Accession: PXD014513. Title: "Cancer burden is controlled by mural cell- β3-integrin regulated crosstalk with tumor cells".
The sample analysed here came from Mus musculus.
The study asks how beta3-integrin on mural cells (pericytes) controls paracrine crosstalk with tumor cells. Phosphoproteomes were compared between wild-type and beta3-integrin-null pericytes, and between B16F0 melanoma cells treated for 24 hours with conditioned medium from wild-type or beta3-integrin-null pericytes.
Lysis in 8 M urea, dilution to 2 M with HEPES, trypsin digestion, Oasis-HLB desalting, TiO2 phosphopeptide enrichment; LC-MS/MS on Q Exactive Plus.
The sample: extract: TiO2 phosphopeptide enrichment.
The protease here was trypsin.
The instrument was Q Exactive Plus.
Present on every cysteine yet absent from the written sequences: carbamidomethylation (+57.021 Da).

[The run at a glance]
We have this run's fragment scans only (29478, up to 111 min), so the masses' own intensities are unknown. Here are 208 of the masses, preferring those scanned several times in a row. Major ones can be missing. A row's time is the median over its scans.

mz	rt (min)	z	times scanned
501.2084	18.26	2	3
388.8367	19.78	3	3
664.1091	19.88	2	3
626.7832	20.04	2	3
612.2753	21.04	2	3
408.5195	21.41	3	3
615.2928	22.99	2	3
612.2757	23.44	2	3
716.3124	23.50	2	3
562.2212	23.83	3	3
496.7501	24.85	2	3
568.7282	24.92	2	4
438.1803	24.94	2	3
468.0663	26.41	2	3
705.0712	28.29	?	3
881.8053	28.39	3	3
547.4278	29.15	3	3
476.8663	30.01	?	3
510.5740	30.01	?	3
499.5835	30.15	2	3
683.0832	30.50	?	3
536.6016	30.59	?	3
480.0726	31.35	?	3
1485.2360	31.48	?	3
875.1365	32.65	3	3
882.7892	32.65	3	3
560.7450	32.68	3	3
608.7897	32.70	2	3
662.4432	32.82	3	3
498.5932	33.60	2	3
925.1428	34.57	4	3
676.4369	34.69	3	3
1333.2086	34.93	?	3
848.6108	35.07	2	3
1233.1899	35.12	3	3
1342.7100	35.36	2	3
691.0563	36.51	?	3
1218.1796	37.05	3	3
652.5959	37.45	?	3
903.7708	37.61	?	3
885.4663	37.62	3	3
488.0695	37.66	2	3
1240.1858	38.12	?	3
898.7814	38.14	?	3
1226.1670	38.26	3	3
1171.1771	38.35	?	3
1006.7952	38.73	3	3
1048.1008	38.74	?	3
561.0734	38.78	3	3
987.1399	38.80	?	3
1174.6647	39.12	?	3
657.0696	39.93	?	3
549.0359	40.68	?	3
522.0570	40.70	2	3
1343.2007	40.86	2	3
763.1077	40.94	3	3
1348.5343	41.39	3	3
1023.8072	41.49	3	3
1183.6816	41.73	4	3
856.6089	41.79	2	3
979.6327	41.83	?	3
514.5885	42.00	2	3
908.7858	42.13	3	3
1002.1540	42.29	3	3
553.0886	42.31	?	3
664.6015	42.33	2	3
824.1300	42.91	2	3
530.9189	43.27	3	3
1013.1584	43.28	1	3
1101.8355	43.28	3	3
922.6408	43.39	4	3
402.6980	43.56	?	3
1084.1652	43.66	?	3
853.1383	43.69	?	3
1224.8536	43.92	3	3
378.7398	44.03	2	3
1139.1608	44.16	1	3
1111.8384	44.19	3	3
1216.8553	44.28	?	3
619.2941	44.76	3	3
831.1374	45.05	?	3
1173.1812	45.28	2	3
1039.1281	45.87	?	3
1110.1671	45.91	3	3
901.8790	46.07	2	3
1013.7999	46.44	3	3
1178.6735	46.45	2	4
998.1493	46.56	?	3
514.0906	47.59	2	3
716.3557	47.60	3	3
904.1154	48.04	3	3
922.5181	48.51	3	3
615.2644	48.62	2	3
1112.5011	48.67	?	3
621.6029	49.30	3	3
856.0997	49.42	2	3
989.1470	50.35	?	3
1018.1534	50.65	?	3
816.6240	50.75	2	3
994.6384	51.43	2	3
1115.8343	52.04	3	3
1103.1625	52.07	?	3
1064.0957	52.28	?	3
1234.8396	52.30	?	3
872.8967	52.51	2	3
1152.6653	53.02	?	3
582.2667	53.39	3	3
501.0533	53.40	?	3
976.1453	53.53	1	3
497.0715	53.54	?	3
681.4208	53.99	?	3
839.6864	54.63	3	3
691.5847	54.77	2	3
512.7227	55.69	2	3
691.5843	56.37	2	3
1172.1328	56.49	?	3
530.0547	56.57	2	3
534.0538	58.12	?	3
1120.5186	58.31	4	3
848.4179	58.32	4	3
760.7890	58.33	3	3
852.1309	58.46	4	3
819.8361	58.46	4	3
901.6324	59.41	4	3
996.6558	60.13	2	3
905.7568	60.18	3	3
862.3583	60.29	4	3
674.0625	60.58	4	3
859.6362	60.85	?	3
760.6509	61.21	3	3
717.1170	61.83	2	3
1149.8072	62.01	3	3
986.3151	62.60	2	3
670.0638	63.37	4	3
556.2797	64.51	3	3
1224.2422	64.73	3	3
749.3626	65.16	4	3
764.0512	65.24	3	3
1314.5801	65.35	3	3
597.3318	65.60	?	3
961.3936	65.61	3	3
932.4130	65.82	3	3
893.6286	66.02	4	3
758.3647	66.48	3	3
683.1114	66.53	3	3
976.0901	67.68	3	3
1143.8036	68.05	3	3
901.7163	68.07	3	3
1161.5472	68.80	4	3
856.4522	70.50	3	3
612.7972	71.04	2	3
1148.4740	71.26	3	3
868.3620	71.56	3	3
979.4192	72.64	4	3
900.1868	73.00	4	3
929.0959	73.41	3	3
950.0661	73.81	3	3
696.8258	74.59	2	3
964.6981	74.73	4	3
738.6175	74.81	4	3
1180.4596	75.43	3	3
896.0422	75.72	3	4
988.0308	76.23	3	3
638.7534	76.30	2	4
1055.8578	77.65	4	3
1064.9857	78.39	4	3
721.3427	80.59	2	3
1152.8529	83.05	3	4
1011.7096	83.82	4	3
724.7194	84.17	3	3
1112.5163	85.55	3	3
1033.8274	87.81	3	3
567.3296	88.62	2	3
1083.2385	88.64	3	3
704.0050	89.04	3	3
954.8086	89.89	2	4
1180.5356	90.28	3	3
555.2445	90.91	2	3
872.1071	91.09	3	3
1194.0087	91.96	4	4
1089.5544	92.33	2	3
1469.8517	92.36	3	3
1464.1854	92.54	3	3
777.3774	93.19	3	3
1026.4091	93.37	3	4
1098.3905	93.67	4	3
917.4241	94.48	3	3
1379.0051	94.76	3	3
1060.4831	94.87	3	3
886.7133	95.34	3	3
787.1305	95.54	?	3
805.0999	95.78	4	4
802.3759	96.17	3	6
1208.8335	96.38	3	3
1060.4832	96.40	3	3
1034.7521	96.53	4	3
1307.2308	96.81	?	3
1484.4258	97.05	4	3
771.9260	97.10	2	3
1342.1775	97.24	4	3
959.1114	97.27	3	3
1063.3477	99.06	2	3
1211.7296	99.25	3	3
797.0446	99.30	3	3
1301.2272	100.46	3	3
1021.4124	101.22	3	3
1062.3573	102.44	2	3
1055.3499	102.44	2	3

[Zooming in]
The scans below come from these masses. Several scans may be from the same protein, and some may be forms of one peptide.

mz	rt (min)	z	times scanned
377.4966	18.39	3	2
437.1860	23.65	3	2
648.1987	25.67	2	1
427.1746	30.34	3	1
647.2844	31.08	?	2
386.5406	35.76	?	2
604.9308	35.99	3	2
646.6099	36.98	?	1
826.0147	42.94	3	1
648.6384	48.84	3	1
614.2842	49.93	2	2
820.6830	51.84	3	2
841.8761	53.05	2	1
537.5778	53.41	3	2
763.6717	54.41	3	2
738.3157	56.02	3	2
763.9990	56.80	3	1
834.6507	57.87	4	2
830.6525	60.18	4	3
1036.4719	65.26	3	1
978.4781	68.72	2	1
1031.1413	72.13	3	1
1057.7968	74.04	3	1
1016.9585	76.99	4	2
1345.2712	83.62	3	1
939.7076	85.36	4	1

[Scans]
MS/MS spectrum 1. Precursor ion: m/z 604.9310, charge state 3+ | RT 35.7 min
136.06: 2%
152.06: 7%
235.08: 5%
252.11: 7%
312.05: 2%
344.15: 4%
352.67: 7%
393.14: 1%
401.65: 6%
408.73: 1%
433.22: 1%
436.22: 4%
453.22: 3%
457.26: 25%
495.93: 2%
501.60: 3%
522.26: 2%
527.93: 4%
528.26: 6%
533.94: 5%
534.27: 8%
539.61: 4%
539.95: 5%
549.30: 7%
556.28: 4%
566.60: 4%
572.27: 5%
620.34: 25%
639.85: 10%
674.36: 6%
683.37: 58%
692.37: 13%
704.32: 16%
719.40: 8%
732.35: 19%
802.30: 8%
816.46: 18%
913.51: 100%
Match: NHS(+79.97)GS(+79.97)RTPPVALSSSR
Posterior probability: 60%
Lower-ranked matches: NHS(+79.97)GSRT(+79.97)PPVALSSSR - 20%; NHSGS(+79.97)RT(+79.97)PPVALSSSR - 5%
Source protein: Serine/arginine repetitive matrix protein 2 (Srrm2, Q8BTI8)
Matched peaks for the first candidate: 235.08: b2-NH3, 252.11: b2, 401.65: b7-H3PO4^2, 408.73: y8^2, 436.22: y4, 457.26: y9^2, 549.30: y5, 572.27: p-H3PO4^3, 620.34: y6, 719.40: y7, 732.35: y14-H3PO4^2, 802.30: b7-H3PO4, 816.46: y8, 913.51: y9

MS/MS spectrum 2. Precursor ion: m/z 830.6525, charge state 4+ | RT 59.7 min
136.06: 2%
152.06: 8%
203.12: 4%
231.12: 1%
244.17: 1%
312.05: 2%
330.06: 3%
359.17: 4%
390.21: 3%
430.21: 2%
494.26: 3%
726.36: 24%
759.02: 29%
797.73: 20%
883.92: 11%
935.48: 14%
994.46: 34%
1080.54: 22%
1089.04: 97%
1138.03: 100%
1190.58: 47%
Match: MVQASSQSLLPPAQDRPRS(+79.97)PVPSAFSDQSR
Posterior probability: 90%
Lower-ranked matches: none close
Source protein: Serine/arginine repetitive matrix protein 2 (Srrm2, Q8BTI8)
Matched peaks: 203.12: a2, 231.12: b2, 359.17: b3, 390.21: y3, 430.21: b4, 759.02: y20^3, 883.92: y15^2, 994.46: y9, 1089.04: y20-H3PO4^2, 1138.03: y20^2, 1190.58: y11

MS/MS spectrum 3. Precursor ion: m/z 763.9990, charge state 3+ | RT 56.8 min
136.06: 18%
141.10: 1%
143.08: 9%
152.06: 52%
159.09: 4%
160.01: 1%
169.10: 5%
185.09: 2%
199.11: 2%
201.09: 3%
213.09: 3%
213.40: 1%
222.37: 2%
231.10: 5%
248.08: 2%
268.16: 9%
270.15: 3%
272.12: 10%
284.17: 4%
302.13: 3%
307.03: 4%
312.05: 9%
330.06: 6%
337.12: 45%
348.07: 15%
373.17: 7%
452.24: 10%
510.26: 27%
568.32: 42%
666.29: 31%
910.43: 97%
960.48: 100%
Match: AAETPAVASCWSGPQVS(+79.97)PEHK selected as M+1
Posterior probability: 70%
Lower-ranked matches: none of these - 30%
Source protein: Serine/arginine repetitive matrix protein 2 (Srrm2, Q8BTI8), if the peptide is right
Matched peaks: 143.08: b2, 159.09: W immonium, 268.16: internal-PAV, 270.15: internal-TPA, 272.12: b3, 284.17: y2, 302.13: internal-AET, 373.17: b4, 452.24: y8-H3PO4^2, 510.26: y4, 666.29: y11^2, 960.48: y9-H3PO4

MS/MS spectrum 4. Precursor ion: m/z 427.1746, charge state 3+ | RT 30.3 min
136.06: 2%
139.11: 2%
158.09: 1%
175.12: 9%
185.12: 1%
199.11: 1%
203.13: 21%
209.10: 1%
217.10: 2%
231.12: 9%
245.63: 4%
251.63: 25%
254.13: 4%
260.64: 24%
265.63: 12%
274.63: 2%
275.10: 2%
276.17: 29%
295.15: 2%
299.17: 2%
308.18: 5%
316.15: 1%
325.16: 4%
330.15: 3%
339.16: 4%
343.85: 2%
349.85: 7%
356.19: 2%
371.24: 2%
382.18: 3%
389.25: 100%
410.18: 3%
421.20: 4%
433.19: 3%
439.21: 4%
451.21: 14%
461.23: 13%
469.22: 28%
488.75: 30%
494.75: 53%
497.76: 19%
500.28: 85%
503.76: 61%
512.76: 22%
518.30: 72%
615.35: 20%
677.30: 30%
Match: SSRS(+79.97)S(+79.97)PELTR
Posterior probability: 30%
Lower-ranked matches: SS(+79.97)RSS(+79.97)PELTR - 20%; S(+79.97)SRSS(+79.97)PELTR - 20%; S(+79.97)SRS(+79.97)SPELTR - 10%; none of these - 20%
Source protein: Serine/arginine repetitive matrix protein 2 (Srrm2, Q8BTI8)
Matched peaks for the first candidate: 158.09: y1-NH3, 175.12: y1, 276.17: y2, 299.17: y5-H2O^2, 308.18: y5^2, 371.24: y3-H2O, 389.25: y3, 500.28: y4-H2O, 518.30: y4, 615.35: y5

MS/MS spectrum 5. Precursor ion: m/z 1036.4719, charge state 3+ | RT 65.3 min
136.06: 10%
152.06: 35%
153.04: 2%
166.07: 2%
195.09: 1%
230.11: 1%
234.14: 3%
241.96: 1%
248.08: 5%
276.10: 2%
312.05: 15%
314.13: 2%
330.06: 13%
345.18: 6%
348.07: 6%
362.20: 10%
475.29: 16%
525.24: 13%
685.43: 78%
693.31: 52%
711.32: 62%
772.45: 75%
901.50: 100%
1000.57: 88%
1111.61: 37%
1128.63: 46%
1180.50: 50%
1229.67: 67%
Match: GHTQTWPDTSS(+79.97)PEVM(+15.99)QTQVESPLLQSK
Posterior probability: 70%
Lower-ranked matches: GHTQTWPDTS(+79.97)SPEVM(+15.99)QTQVESPLLQSK - 20%; GHTQTWPDT(+79.97)SSPEVM(+15.99)QTQVESPLLQSK - 10%
Source protein: Serine/arginine repetitive matrix protein 2 (Srrm2, Q8BTI8)
Matched peaks for the first candidate: 195.09: b2, 230.11: internal-TQ, 234.14: y2, 276.10: internal-M(+15.99)Q, 314.13: internal-PDT, 345.18: y3-NH3, 362.20: y3, 475.29: y4, 525.24: b5, 685.43: y6, 693.31: b6-H2O, 711.32: b6, 772.45: y7, 901.50: y8, 1000.57: y9, 1111.61: y10-NH3, 1128.63: y10, 1180.50: b11-H3PO4, 1229.67: y11

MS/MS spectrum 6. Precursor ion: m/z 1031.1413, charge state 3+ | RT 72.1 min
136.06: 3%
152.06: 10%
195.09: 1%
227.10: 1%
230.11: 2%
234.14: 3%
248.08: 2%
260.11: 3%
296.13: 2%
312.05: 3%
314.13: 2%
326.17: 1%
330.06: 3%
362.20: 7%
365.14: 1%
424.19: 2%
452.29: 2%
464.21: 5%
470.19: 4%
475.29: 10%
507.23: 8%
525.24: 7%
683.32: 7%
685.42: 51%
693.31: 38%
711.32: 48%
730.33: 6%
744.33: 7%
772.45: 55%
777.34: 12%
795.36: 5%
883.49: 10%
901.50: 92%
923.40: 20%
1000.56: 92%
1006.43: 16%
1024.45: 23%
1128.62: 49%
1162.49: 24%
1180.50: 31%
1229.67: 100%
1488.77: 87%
Match: GHTQTWPDTSS(+79.97)PEVMQTQVESPLLQSK
Posterior probability: 80%
Lower-ranked matches: GHTQTWPDTS(+79.97)SPEVMQTQVESPLLQSK - 15%
Source protein: Serine/arginine repetitive matrix protein 2 (Srrm2, Q8BTI8)
Matched peaks for the first candidate: 195.09: b2, 227.10: internal-PE, 230.11: internal-TQ, 234.14: y2, 260.11: internal-MQ, 314.13: internal-PDT, 326.17: internal-PEV, 362.20: y3, 424.19: b4, 452.29: internal-PLLQ, 475.29: y4, 507.23: b5-H2O, 525.24: b5, 683.32: a6, 685.42: y6, 693.31: b6-H2O, 711.32: b6, 772.45: y7, 883.49: y8-H2O, 901.50: y8, 923.40: b8, 1000.56: y9, 1006.43: b9-H2O, 1024.45: b9, 1128.62: y10, 1180.50: b11-H3PO4, 1229.67: y11, 1488.77: y13

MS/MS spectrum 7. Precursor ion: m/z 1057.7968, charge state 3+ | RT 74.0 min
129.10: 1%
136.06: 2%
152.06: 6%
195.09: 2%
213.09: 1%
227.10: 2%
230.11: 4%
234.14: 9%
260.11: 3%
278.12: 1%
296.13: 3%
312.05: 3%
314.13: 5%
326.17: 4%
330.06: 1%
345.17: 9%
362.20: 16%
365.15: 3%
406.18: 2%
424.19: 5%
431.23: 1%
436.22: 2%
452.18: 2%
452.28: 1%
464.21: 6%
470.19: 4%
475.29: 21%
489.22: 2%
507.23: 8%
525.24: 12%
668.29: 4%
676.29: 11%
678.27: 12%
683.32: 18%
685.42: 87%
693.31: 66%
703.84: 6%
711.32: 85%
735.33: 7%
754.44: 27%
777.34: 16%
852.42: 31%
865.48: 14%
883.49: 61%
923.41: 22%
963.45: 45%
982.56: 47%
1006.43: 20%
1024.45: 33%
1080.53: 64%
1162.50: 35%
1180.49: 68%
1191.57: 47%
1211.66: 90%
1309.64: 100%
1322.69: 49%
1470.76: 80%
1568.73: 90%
Match: GHTQTWPDTSS(+79.97)PEVMQTQVES(+79.97)PLLQSK
Posterior probability: 70%
Lower-ranked matches: GHTQTWPDTS(+79.97)SPEVMQTQVES(+79.97)PLLQSK - 30%
Source protein: Serine/arginine repetitive matrix protein 2 (Srrm2, Q8BTI8)
Matched peaks for the first candidate: 129.10: y1-H2O, 195.09: b2, 213.09: internal-PD, 227.10: internal-PE, 230.11: internal-TQ, 234.14: y2, 260.11: internal-MQ, 314.13: internal-PDT, 326.17: internal-PEV, 345.17: y3-NH3, 362.20: y3, 406.18: b4-H2O, 424.19: b4, 452.28: internal-PLLQ, 475.29: y4, 507.23: b5-H2O, 525.24: b5, 683.32: a6, 685.42: y6, 693.31: b6-H2O, 711.32: b6, 754.44: y7-H3PO4, 852.42: y7, 883.49: y8-H3PO4, 923.41: b8, 963.45: y8-H2O, 982.56: y9-H3PO4, 1006.43: b9-H2O, 1024.45: b9, 1080.53: y9, 1180.49: b11-H3PO4, 1191.57: y10-NH3, 1211.66: y11-H3PO4, 1309.64: y11, 1470.76: y13-H3PO4, 1568.73: y13

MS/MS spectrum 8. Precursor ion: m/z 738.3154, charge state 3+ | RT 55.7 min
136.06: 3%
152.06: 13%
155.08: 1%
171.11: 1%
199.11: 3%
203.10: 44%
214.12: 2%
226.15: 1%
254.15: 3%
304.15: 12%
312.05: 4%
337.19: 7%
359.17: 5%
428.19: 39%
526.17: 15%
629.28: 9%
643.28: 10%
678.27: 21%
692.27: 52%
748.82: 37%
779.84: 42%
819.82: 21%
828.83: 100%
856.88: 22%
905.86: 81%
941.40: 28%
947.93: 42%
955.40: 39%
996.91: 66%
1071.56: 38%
Match: SRDS(+79.97)PTGSSGSFHLCPGVTPS
Posterior probability: 85%
Lower-ranked matches: none of these - 15%
Source protein: Serine/arginine repetitive matrix protein 2 (Srrm2, Q8BTI8)
Matched peaks: 155.08: internal-PG, 171.11: internal-PT-CO, 199.11: internal-PT, 203.10: y2, 254.15: internal-PGV, 304.15: y3, 359.17: b3, 428.19: b4-H3PO4, 526.17: b4, 643.28: b13-H3PO4^2, 692.27: b13^2, 748.82: b14^2, 779.84: b15-H3PO4^2, 819.82: b15-H2O^2, 828.83: b15^2, 856.88: b17-H3PO4^2, 905.86: b17^2, 955.40: b18^2, 996.91: b19-H2O^2

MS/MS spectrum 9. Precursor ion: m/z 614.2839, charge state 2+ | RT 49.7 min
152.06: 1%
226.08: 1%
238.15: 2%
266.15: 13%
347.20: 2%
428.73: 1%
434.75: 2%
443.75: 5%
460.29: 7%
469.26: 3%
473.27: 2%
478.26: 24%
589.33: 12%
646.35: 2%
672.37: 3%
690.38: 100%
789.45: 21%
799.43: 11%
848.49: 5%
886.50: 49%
Match: SSS(+79.97)PVTELTAR
Posterior probability: 95%
Lower-ranked matches: none close
Source protein: Serine/arginine repetitive matrix protein 2 (Srrm2, Q8BTI8)
Matched peaks: 347.20: y3, 434.75: y8-H2O^2, 443.75: y8^2, 460.29: y4, 478.26: y9-H3PO4^2, 589.33: y5, 672.37: y6-H2O, 690.38: y6, 789.45: y7, 886.50: y8

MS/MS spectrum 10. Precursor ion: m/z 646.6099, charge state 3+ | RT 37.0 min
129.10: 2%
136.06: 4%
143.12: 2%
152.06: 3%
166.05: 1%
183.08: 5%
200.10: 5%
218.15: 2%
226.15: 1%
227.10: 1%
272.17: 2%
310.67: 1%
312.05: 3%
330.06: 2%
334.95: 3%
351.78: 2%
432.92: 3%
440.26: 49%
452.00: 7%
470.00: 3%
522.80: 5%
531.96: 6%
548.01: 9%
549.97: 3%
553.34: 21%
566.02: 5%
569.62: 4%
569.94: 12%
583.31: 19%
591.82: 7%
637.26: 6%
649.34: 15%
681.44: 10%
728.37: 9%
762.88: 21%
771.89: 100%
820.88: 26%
Match: AQS(+79.97)GTDSS(+79.97)PEHKIPAPR
Posterior probability: 30%
Lower-ranked matches: AQSGT(+79.97)DSS(+79.97)PEHKIPAPR - 15%; AQSGTDS(+79.97)S(+79.97)PEHKIPAPR - 15%; AQS(+79.97)GTDS(+79.97)SPEHKIPAPR - 10%; none of these - 30%
Source protein: Serine/arginine repetitive matrix protein 2 (Srrm2, Q8BTI8), if the peptide is right
Matched peaks for the first candidate: 183.08: b2-NH3, 200.10: b2, 272.17: y2, 440.26: y4, 522.80: y9^2, 553.34: y5, 681.44: y6, 820.88: y15-H3PO4^2

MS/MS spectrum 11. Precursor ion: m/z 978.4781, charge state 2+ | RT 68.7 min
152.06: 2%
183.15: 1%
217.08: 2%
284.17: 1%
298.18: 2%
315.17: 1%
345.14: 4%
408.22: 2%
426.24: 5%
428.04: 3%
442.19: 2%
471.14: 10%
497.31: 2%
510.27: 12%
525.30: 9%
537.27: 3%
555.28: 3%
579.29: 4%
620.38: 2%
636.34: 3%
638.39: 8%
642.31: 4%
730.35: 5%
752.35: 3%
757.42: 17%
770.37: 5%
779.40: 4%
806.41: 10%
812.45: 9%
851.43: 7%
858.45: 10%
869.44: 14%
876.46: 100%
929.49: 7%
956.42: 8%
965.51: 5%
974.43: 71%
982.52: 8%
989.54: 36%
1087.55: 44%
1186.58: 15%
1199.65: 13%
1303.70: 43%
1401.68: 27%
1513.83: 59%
Match: SEQPLSQVLPSLS(+79.97)PEHK
Posterior probability: 95%
Lower-ranked matches: none close
Source protein: Serine/arginine repetitive matrix protein 2 (Srrm2, Q8BTI8)
Matched peaks: 217.08: b2, 284.17: y2, 298.18: internal-PLS, 315.17: internal-SQV, 345.14: b3, 426.24: internal-QPLS, 442.19: b4, 510.27: y4, 525.30: internal-PLSQV, 537.27: b5-H2O, 555.28: b5, 579.29: y5-H3PO4, 638.39: internal-PLSQVL, 642.31: b6, 752.35: b7-H2O, 757.42: y14-H3PO4^2, 770.37: b7, 779.40: y7-H3PO4, 806.41: y14^2, 851.43: b8-H2O, 869.44: b8, 876.46: y8-H3PO4, 929.49: p-H3PO4^2, 956.42: y8-H2O, 974.43: y8, 982.52: b9, 989.54: y9-H3PO4, 1186.58: y10, 1303.70: y12-H3PO4, 1401.68: y12, 1513.83: y14-H3PO4

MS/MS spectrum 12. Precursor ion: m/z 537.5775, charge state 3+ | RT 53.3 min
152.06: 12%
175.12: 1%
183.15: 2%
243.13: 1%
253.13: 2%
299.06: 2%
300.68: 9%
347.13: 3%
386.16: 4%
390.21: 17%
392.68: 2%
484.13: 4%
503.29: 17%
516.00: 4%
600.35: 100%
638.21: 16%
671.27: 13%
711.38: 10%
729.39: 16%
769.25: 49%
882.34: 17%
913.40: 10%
Match: CRS(+79.97)PGMLEPLGSAR
Posterior probability: 99%
Lower-ranked matches: none close
Source protein: Serine/arginine repetitive matrix protein 2 (Srrm2, Q8BTI8)
Matched peaks: 175.12: y1, 243.13: internal-LE, 300.68: y6^2, 386.16: b3-H3PO4, 390.21: y4, 392.68: b7-H3PO4^2, 484.13: b3, 503.29: y5, 600.35: y6, 638.21: b5, 671.27: b6-H3PO4, 711.38: y7-H2O, 729.39: y7, 769.25: b6, 882.34: b7, 913.40: b8-H3PO4

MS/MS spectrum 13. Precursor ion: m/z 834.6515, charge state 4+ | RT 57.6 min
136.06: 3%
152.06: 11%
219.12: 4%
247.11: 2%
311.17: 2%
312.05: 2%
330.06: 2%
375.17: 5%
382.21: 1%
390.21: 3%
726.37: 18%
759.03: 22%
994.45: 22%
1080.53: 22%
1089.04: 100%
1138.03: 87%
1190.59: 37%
Compared with scan 2, this peptide measures about 16.00 Da heavier. The peaks in common include scan 2's y3, y9, y11, y20^2 and y20^3. Shifted by that mass: that scan's b2 to 247.11, b3 to 375.17.
Match: M(+15.99)VQASSQSLLPPAQDRPRS(+79.97)PVPSAFSDQSR
Posterior probability: 60%
Lower-ranked matches: none of these - 40%
Source protein: Serine/arginine repetitive matrix protein 2 (Srrm2, Q8BTI8), if the peptide is right
Matched peaks: 219.12: a2, 247.11: b2, 311.17: b3-CH4SO, 375.17: b3, 382.21: b4-CH4SO, 390.21: y3, 759.03: y20^3, 994.45: y9, 1089.04: y20-H3PO4^2, 1138.03: y20^2, 1190.59: y11

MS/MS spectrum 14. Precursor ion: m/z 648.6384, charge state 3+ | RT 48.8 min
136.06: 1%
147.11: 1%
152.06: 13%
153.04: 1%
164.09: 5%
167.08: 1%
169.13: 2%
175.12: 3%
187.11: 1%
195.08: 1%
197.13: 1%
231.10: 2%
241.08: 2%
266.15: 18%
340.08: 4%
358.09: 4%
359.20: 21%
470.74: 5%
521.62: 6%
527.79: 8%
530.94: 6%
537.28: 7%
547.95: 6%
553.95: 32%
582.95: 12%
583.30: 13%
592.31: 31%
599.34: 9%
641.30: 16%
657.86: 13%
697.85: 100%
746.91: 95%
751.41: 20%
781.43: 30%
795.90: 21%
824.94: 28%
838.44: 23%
Match: VSS(+79.97)PVLETVQQRT(+79.97)PSR
Posterior probability: 65%
Lower-ranked matches: VSS(+79.97)PVLET(+79.97)VQQRTPSR - 20%; none of these - 15%
Source protein: Serine/arginine repetitive matrix protein 2 (Srrm2, Q8BTI8)
Matched peaks for the first candidate: 169.13: internal-PV-CO, 175.12: y1, 187.11: b2, 197.13: internal-PV, 231.10: internal-ET, 359.20: y3, 527.79: y9-H3PO4^2, 530.94: y13^3, 592.31: y10-H3PO4^2, 641.30: y10^2, 795.90: y13^2

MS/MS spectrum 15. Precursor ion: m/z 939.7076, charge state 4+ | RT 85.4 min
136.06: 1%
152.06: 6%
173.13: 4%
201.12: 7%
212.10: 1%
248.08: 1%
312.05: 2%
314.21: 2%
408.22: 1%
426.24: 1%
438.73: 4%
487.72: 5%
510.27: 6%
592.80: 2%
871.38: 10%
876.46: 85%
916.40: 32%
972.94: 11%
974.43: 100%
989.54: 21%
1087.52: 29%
Match: SLLPNSSQDELMEVEKSEQPLSQVLPSLS(+79.97)PEHK
Posterior probability: 45%
Lower-ranked matches: SLLPNSSQDELMEVEKSEQPLSQVLPS(+79.97)LSPEHK - 15%; none of these - 40%
Source protein: Serine/arginine repetitive matrix protein 2 (Srrm2, Q8BTI8), if the peptide is right
Matched peaks for the first candidate: 173.13: a2, 201.12: b2, 212.10: internal-PN, 314.21: b3, 426.24: internal-QPLS, 438.73: y8-H3PO4^2, 487.72: y8^2, 510.27: y4, 876.46: y8-H3PO4, 974.43: y8, 989.54: y9-H3PO4, 1087.52: y9

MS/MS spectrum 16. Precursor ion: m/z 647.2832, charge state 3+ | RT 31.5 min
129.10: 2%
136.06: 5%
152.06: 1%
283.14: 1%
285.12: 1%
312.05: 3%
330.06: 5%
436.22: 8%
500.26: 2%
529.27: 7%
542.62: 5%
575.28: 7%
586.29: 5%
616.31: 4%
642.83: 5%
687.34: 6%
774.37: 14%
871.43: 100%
Match: SGSS(+79.97)QELDGKPSASPQER
Posterior probability: 35%
Lower-ranked matches: SGS(+79.97)SQELDGKPSASPQER - 35%; S(+79.97)GSSQELDGKPSASPQER - 20%
Source protein: Serine/arginine repetitive matrix protein 2 (Srrm2, Q8BTI8)
Matched peaks for the first candidate: 436.22: y8^2, 500.26: y9^2, 529.27: y4, 586.29: y11^2, 616.31: y5, 642.83: y12^2, 687.34: y6, 774.37: y7, 871.43: y8

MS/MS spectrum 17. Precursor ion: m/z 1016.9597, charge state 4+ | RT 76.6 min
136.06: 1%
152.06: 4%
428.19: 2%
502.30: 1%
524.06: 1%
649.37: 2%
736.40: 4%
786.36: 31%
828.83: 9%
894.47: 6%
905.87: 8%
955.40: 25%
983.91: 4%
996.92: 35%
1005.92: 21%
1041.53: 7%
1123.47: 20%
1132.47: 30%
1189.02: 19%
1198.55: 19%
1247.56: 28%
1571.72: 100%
Relative to scan 8, this peptide measures about 1851.89 Da heavier. Recurring here: that scan's b15^2, b17^2 and b18^2.
Match: SRDS(+79.97)PTGSSGSFHLCPGVTPSSIVPGESCFSASFVQQK
Posterior probability: 55%
Lower-ranked matches: SRDSPTGSSGS(+79.97)FHLCPGVTPSSIVPGESCFSASFVQQK - 5%; SRDSPTGSS(+79.97)GSFHLCPGVTPSSIVPGESCFSASFVQQK - 5%; SRDSPTGS(+79.97)SGSFHLCPGVTPSSIVPGESCFSASFVQQK - 5%; none of these - 30%
Source protein: Serine/arginine repetitive matrix protein 2 (Srrm2, Q8BTI8), if the peptide is right
Matched peaks for the first candidate: 428.19: b4-H3PO4, 502.30: y4, 649.37: y5, 736.40: y6, 786.36: y14^2, 828.83: b15^2, 894.47: y8, 905.87: b17^2, 955.40: b18^2, 996.92: b19-H2O^2, 1005.92: b19^2, 1041.53: y9, 1132.47: b22-H2O^2, 1189.02: b23-H2O^2, 1247.56: b24^2, 1571.72: y14

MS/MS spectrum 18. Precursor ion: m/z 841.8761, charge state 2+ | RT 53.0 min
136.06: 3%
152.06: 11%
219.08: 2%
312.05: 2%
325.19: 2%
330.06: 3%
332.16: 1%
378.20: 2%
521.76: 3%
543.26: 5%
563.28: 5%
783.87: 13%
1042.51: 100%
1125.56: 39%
Match: SMLQT(+79.97)PPDQNLSGSK
Posterior probability: 90%
Lower-ranked matches: none close
Source protein: Serine/arginine repetitive matrix protein 2 (Srrm2, Q8BTI8)
Matched peaks: 219.08: b2, 332.16: b3, 378.20: y4, 521.76: y10^2, 543.26: b5-H3PO4, 563.28: y11-H3PO4^2, 1042.51: y10, 1125.56: y11-H3PO4

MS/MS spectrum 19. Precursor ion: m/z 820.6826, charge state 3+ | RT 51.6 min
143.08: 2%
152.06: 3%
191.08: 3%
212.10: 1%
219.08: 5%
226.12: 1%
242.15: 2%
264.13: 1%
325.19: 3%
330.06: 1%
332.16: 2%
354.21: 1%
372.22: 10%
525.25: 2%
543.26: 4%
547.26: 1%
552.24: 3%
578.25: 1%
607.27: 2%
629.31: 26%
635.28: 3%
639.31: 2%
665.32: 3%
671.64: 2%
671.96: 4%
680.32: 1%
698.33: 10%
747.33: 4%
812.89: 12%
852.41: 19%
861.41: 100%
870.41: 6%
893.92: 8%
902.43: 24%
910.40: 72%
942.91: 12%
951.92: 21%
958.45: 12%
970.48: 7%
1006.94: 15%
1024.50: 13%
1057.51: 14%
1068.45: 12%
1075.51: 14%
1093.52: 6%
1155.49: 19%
Compared with scan 18, this peptide measures about 777.29 Da heavier. Recurring here: that scan's b2 and b3. Moved by the same mass, divided by the ion's charge: that scan's y4 to 1155.49 (y10 here), y10^2 to 910.40 (y16^2 here).
Match: SMLQT(+79.97)PPDQNLSGSKS(+79.97)PCPQK
Posterior probability: 90%
Lower-ranked matches: SMLQT(+79.97)PPDQNLSGS(+79.97)KSPCPQK - 5%
Source protein: Serine/arginine repetitive matrix protein 2 (Srrm2, Q8BTI8)
Matched peaks for the first candidate: 191.08: a2, 219.08: b2, 226.12: internal-PQ, 242.15: internal-LQ, 332.16: b3, 354.21: y3-H2O, 372.22: y3, 543.26: b5-H3PO4, 552.24: internal-PPDQN, 578.25: y10^2, 629.31: y5, 665.32: internal-PPDQNL, 698.33: y6-H3PO4, 747.33: y13-NH3^2, 812.89: y15-H3PO4^2, 861.41: y16-H3PO4^2, 910.40: y16^2, 951.92: y17-H3PO4^2, 970.48: y9-H3PO4, 1057.51: y10-H3PO4, 1068.45: y9, 1155.49: y10

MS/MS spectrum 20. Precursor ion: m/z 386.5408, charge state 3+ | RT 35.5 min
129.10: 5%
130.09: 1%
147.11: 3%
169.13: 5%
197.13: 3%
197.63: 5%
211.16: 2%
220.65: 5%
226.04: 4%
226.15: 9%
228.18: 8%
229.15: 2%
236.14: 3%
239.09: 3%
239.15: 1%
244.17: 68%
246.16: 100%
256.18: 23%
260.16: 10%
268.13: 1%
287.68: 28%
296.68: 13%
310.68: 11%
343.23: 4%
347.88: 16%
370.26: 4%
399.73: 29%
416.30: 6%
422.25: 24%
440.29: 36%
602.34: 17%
Match: RVPS(+79.97)PTPVPK
Posterior probability: 95%
Lower-ranked matches: none close
Source protein: Serine/arginine repetitive matrix protein 2 (Srrm2, Q8BTI8)
Matched peaks: 129.10: y1-H2O, 130.09: y1-NH3, 147.11: y1, 169.13: internal-VP-CO, 197.13: internal-VP, 220.65: y4^2, 226.15: y2-H2O, 228.18: a2, 239.15: b2-NH3, 244.17: y2, 256.18: b2, 260.16: b5-H3PO4^2, 310.68: b6-H3PO4^2, 343.23: y3, 422.25: b4-H3PO4, 440.29: y4

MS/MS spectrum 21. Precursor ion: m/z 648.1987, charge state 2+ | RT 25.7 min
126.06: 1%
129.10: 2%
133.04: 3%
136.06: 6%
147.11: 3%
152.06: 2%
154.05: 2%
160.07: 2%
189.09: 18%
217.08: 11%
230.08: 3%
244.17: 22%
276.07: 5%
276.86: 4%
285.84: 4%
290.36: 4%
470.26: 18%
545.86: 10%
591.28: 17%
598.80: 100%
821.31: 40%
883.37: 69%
Match: SECDS(+79.97)S(+79.97)PEPK
Posterior probability: 95%
Lower-ranked matches: none close
Source protein: Serine/arginine repetitive matrix protein 2 (Srrm2, Q8BTI8)
Matched peaks: 129.10: y1-H2O, 133.04: C(cam) immonium, 147.11: y1, 189.09: a2, 217.08: b2, 244.17: y2, 470.26: y4, 821.31: y7-H3PO4

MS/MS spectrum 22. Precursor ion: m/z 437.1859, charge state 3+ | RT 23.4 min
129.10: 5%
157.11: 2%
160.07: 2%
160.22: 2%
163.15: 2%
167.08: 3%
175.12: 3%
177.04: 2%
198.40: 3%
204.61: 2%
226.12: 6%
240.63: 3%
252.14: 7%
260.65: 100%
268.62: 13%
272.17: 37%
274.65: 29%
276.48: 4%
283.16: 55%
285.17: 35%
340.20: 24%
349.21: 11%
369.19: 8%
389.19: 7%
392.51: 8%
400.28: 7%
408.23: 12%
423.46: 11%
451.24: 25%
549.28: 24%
Match: RQPS(+79.97)PQPS(+79.97)PR
Posterior probability: 99%
Lower-ranked matches: none close
Source protein: Serine/arginine repetitive matrix protein 2 (Srrm2, Q8BTI8)
Matched peaks: 157.11: y1-H2O, 175.12: y1, 268.62: y4^2, 272.17: y2, 274.65: b5-H3PO4^2, 285.17: b2, 451.24: b4-H3PO4

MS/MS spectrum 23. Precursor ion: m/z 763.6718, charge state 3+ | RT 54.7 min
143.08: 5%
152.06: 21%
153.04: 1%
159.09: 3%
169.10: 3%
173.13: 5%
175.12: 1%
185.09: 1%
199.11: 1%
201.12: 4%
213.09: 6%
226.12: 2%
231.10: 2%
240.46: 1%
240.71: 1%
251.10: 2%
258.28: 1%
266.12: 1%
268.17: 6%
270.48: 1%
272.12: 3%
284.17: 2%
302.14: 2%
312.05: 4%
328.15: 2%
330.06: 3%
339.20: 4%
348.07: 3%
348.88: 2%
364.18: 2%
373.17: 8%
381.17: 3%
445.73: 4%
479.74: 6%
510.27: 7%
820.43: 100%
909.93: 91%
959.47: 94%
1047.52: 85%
Match: AAETPAVASCWSGPQVS(+79.97)PEHK
Posterior probability: 85%
Lower-ranked matches: none of these - 15%
Source protein: Serine/arginine repetitive matrix protein 2 (Srrm2, Q8BTI8)
Matched peaks: 143.08: b2, 159.09: W immonium, 169.10: internal-PA, 199.11: internal-TP, 213.09: internal-ET-H2O, 226.12: internal-PQ, 231.10: internal-ET, 268.17: internal-PAV, 272.12: b3, 284.17: y2, 302.14: internal-AET, 328.15: internal-ETP, 339.20: internal-PAVA, 373.17: b4, 510.27: y4, 909.93: y17-H3PO4^2, 1047.52: y10-H3PO4

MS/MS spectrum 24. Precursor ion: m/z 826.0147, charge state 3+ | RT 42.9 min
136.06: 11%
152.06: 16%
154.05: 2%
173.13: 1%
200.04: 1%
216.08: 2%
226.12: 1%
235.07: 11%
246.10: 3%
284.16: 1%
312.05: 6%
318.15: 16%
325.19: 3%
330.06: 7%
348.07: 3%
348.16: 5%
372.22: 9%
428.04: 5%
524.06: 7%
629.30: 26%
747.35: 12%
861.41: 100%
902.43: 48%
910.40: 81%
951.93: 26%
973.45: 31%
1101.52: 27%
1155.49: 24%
Relative to scan 19, the neutral mass is about 16.00 Da heavier. Recurring here: scan 19's y3, y5, y10 and y16^2. Moved by the same mass: scan 19's b2 to 235.07, b3 to 348.16.
Match: SM(+15.99)LQT(+79.97)PPDQNLSGSKS(+79.97)PCPQK
Posterior probability: 65%
Lower-ranked matches: SM(+15.99)LQT(+79.97)PPDQNLSGS(+79.97)KSPCPQK - 15%; SM(+15.99)LQT(+79.97)PPDQNLS(+79.97)GSKSPCPQK - 10%
Source protein: Serine/arginine repetitive matrix protein 2 (Srrm2, Q8BTI8)
Matched peaks for the first candidate: 226.12: internal-PQ, 235.07: b2, 284.16: b3-CH4SO, 348.16: b3, 372.22: y3, 629.30: y5, 861.41: y16-H3PO4^2, 910.40: y16^2, 951.93: y17-H3PO4^2, 1155.49: y10

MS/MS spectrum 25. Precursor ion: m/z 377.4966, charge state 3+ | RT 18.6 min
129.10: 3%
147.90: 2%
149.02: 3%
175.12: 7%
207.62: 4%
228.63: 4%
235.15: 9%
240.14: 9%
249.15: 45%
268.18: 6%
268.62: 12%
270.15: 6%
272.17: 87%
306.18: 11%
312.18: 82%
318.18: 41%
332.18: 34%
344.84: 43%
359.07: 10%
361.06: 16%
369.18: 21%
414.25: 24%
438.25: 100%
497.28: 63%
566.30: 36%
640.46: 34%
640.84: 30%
Match: RKET(+79.97)PS(+79.97)PR
Posterior probability: 99%
Lower-ranked matches: none close
Source protein: Serine/arginine repetitive matrix protein 2 (Srrm2, Q8BTI8)
Matched peaks: 175.12: y1, 207.62: b3^2, 249.15: b4-H3PO4^2, 268.18: b2-NH3, 268.62: y4^2, 272.17: y2, 344.84: p-H3PO4^3, 414.25: b3, 438.25: y4-H3PO4, 497.28: b4-H3PO4

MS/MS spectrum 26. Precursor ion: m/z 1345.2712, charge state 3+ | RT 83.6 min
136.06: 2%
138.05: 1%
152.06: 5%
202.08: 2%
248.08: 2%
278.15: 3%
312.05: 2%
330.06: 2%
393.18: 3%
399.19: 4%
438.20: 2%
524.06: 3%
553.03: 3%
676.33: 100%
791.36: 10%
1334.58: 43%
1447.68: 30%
Match: NSGPVSEVNTGFS(+79.97)PEVKEELNGSFLNQTEADPSVDMK selected as M+1
Posterior probability: 35%
Lower-ranked matches: NSGPVS(+79.97)EVNTGFSPEVKEELN(+0.98)GSFLNQTEADPSVDMK - 5%; NSGPVS(+79.97)EVNTGFSPEVKEELNGSFLNQTEADPSVDMK selected as M+1 - 5%; NSGPVSEVNTGFSPEVKEELNGS(+79.97)FLNQTEADPSVDMK selected as M+1 - 5%; none of these - 50%
Source protein: Serine/arginine repetitive matrix protein 2 (Srrm2, Q8BTI8), if the peptide is right
Matched peaks for the first candidate: 202.08: b2, 278.15: y2, 393.18: y3, 399.19: internal-DPSV, 438.20: b5-NH3, 676.33: y6, 791.36: y7, 1334.58: y12, 1447.68: y13

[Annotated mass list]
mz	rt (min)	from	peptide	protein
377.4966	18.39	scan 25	RKET(+79.97)PS(+79.97)PR	Srrm2
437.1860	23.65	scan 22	RQPS(+79.97)PQPS(+79.97)PR	Srrm2
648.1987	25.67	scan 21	SECDS(+79.97)S(+79.97)PEPK	Srrm2
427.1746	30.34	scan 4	SSRS(+79.97)S(+79.97)PELTR (site uncertain)	Srrm2
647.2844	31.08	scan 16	SGSS(+79.97)QELDGKPSASPQER (site uncertain)	Srrm2
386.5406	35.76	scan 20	RVPS(+79.97)PTPVPK	Srrm2
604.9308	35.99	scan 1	NHS(+79.97)GS(+79.97)RTPPVALSSSR (site uncertain)	Srrm2
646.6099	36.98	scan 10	AQS(+79.97)GTDSS(+79.97)PEHKIPAPR (only a guess)	Srrm2, if the peptide is right
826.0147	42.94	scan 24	SM(+15.99)LQT(+79.97)PPDQNLSGSKS(+79.97)PCPQK (site uncertain)	Srrm2
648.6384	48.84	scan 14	VSS(+79.97)PVLETVQQRT(+79.97)PSR (site uncertain)	Srrm2
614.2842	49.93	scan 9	SSS(+79.97)PVTELTAR	Srrm2
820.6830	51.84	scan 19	SMLQT(+79.97)PPDQNLSGSKS(+79.97)PCPQK (site uncertain)	Srrm2
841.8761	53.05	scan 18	SMLQT(+79.97)PPDQNLSGSK	Srrm2
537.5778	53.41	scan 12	CRS(+79.97)PGMLEPLGSAR	Srrm2
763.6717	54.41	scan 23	AAETPAVASCWSGPQVS(+79.97)PEHK	Srrm2
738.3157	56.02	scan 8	SRDS(+79.97)PTGSSGSFHLCPGVTPS	Srrm2
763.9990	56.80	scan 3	AAETPAVASCWSGPQVS(+79.97)PEHK selected as M+1 (uncertain)	Srrm2, if the peptide is right
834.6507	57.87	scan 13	M(+15.99)VQASSQSLLPPAQDRPRS(+79.97)PVPSAFSDQSR (uncertain)	Srrm2, if the peptide is right
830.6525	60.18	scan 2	MVQASSQSLLPPAQDRPRS(+79.97)PVPSAFSDQSR	Srrm2
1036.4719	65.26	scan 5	GHTQTWPDTSS(+79.97)PEVM(+15.99)QTQVESPLLQSK (site uncertain)	Srrm2
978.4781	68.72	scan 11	SEQPLSQVLPSLS(+79.97)PEHK	Srrm2
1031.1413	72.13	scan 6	GHTQTWPDTSS(+79.97)PEVMQTQVESPLLQSK (site uncertain)	Srrm2
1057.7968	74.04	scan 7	GHTQTWPDTSS(+79.97)PEVMQTQVES(+79.97)PLLQSK (site uncertain)	Srrm2
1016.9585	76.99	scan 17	SRDS(+79.97)PTGSSGSFHLCPGVTPSSIVPGESCFSASFVQQK (uncertain)	Srrm2, if the peptide is right
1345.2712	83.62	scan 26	NSGPVSEVNTGFS(+79.97)PEVKEELNGSFLNQTEADPSVDMK selected as M+1 (only a guess)	Srrm2, if the peptide is right
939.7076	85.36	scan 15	SLLPNSSQDELMEVEKSEQPLSQVLPSLS(+79.97)PEHK (only a guess)	Srrm2, if the peptide is right

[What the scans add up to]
- Scans 1, 2, 4, 5, 6, 7, 8, 9, 11, 12, 14, 16, 18, 19, 20, 21, 22, 23, 24 and 25: 17 peptides of Serine/arginine repetitive matrix protein 2 (Srrm2, Q8BTI8). These scans cover residues 969-1010, 1028-1054, 1066-1076, 1204-1220, 1253-1273, 1358-1373, 1434-1443, 1495-1512, 1646-1655, 2050-2065, 2082-2095, 2386-2415, 2532-2541, 2653-2662 and 2686-2693 of its 2703 residues. Scans 3, 10, 13, 15, 17 and 26 may belong here too.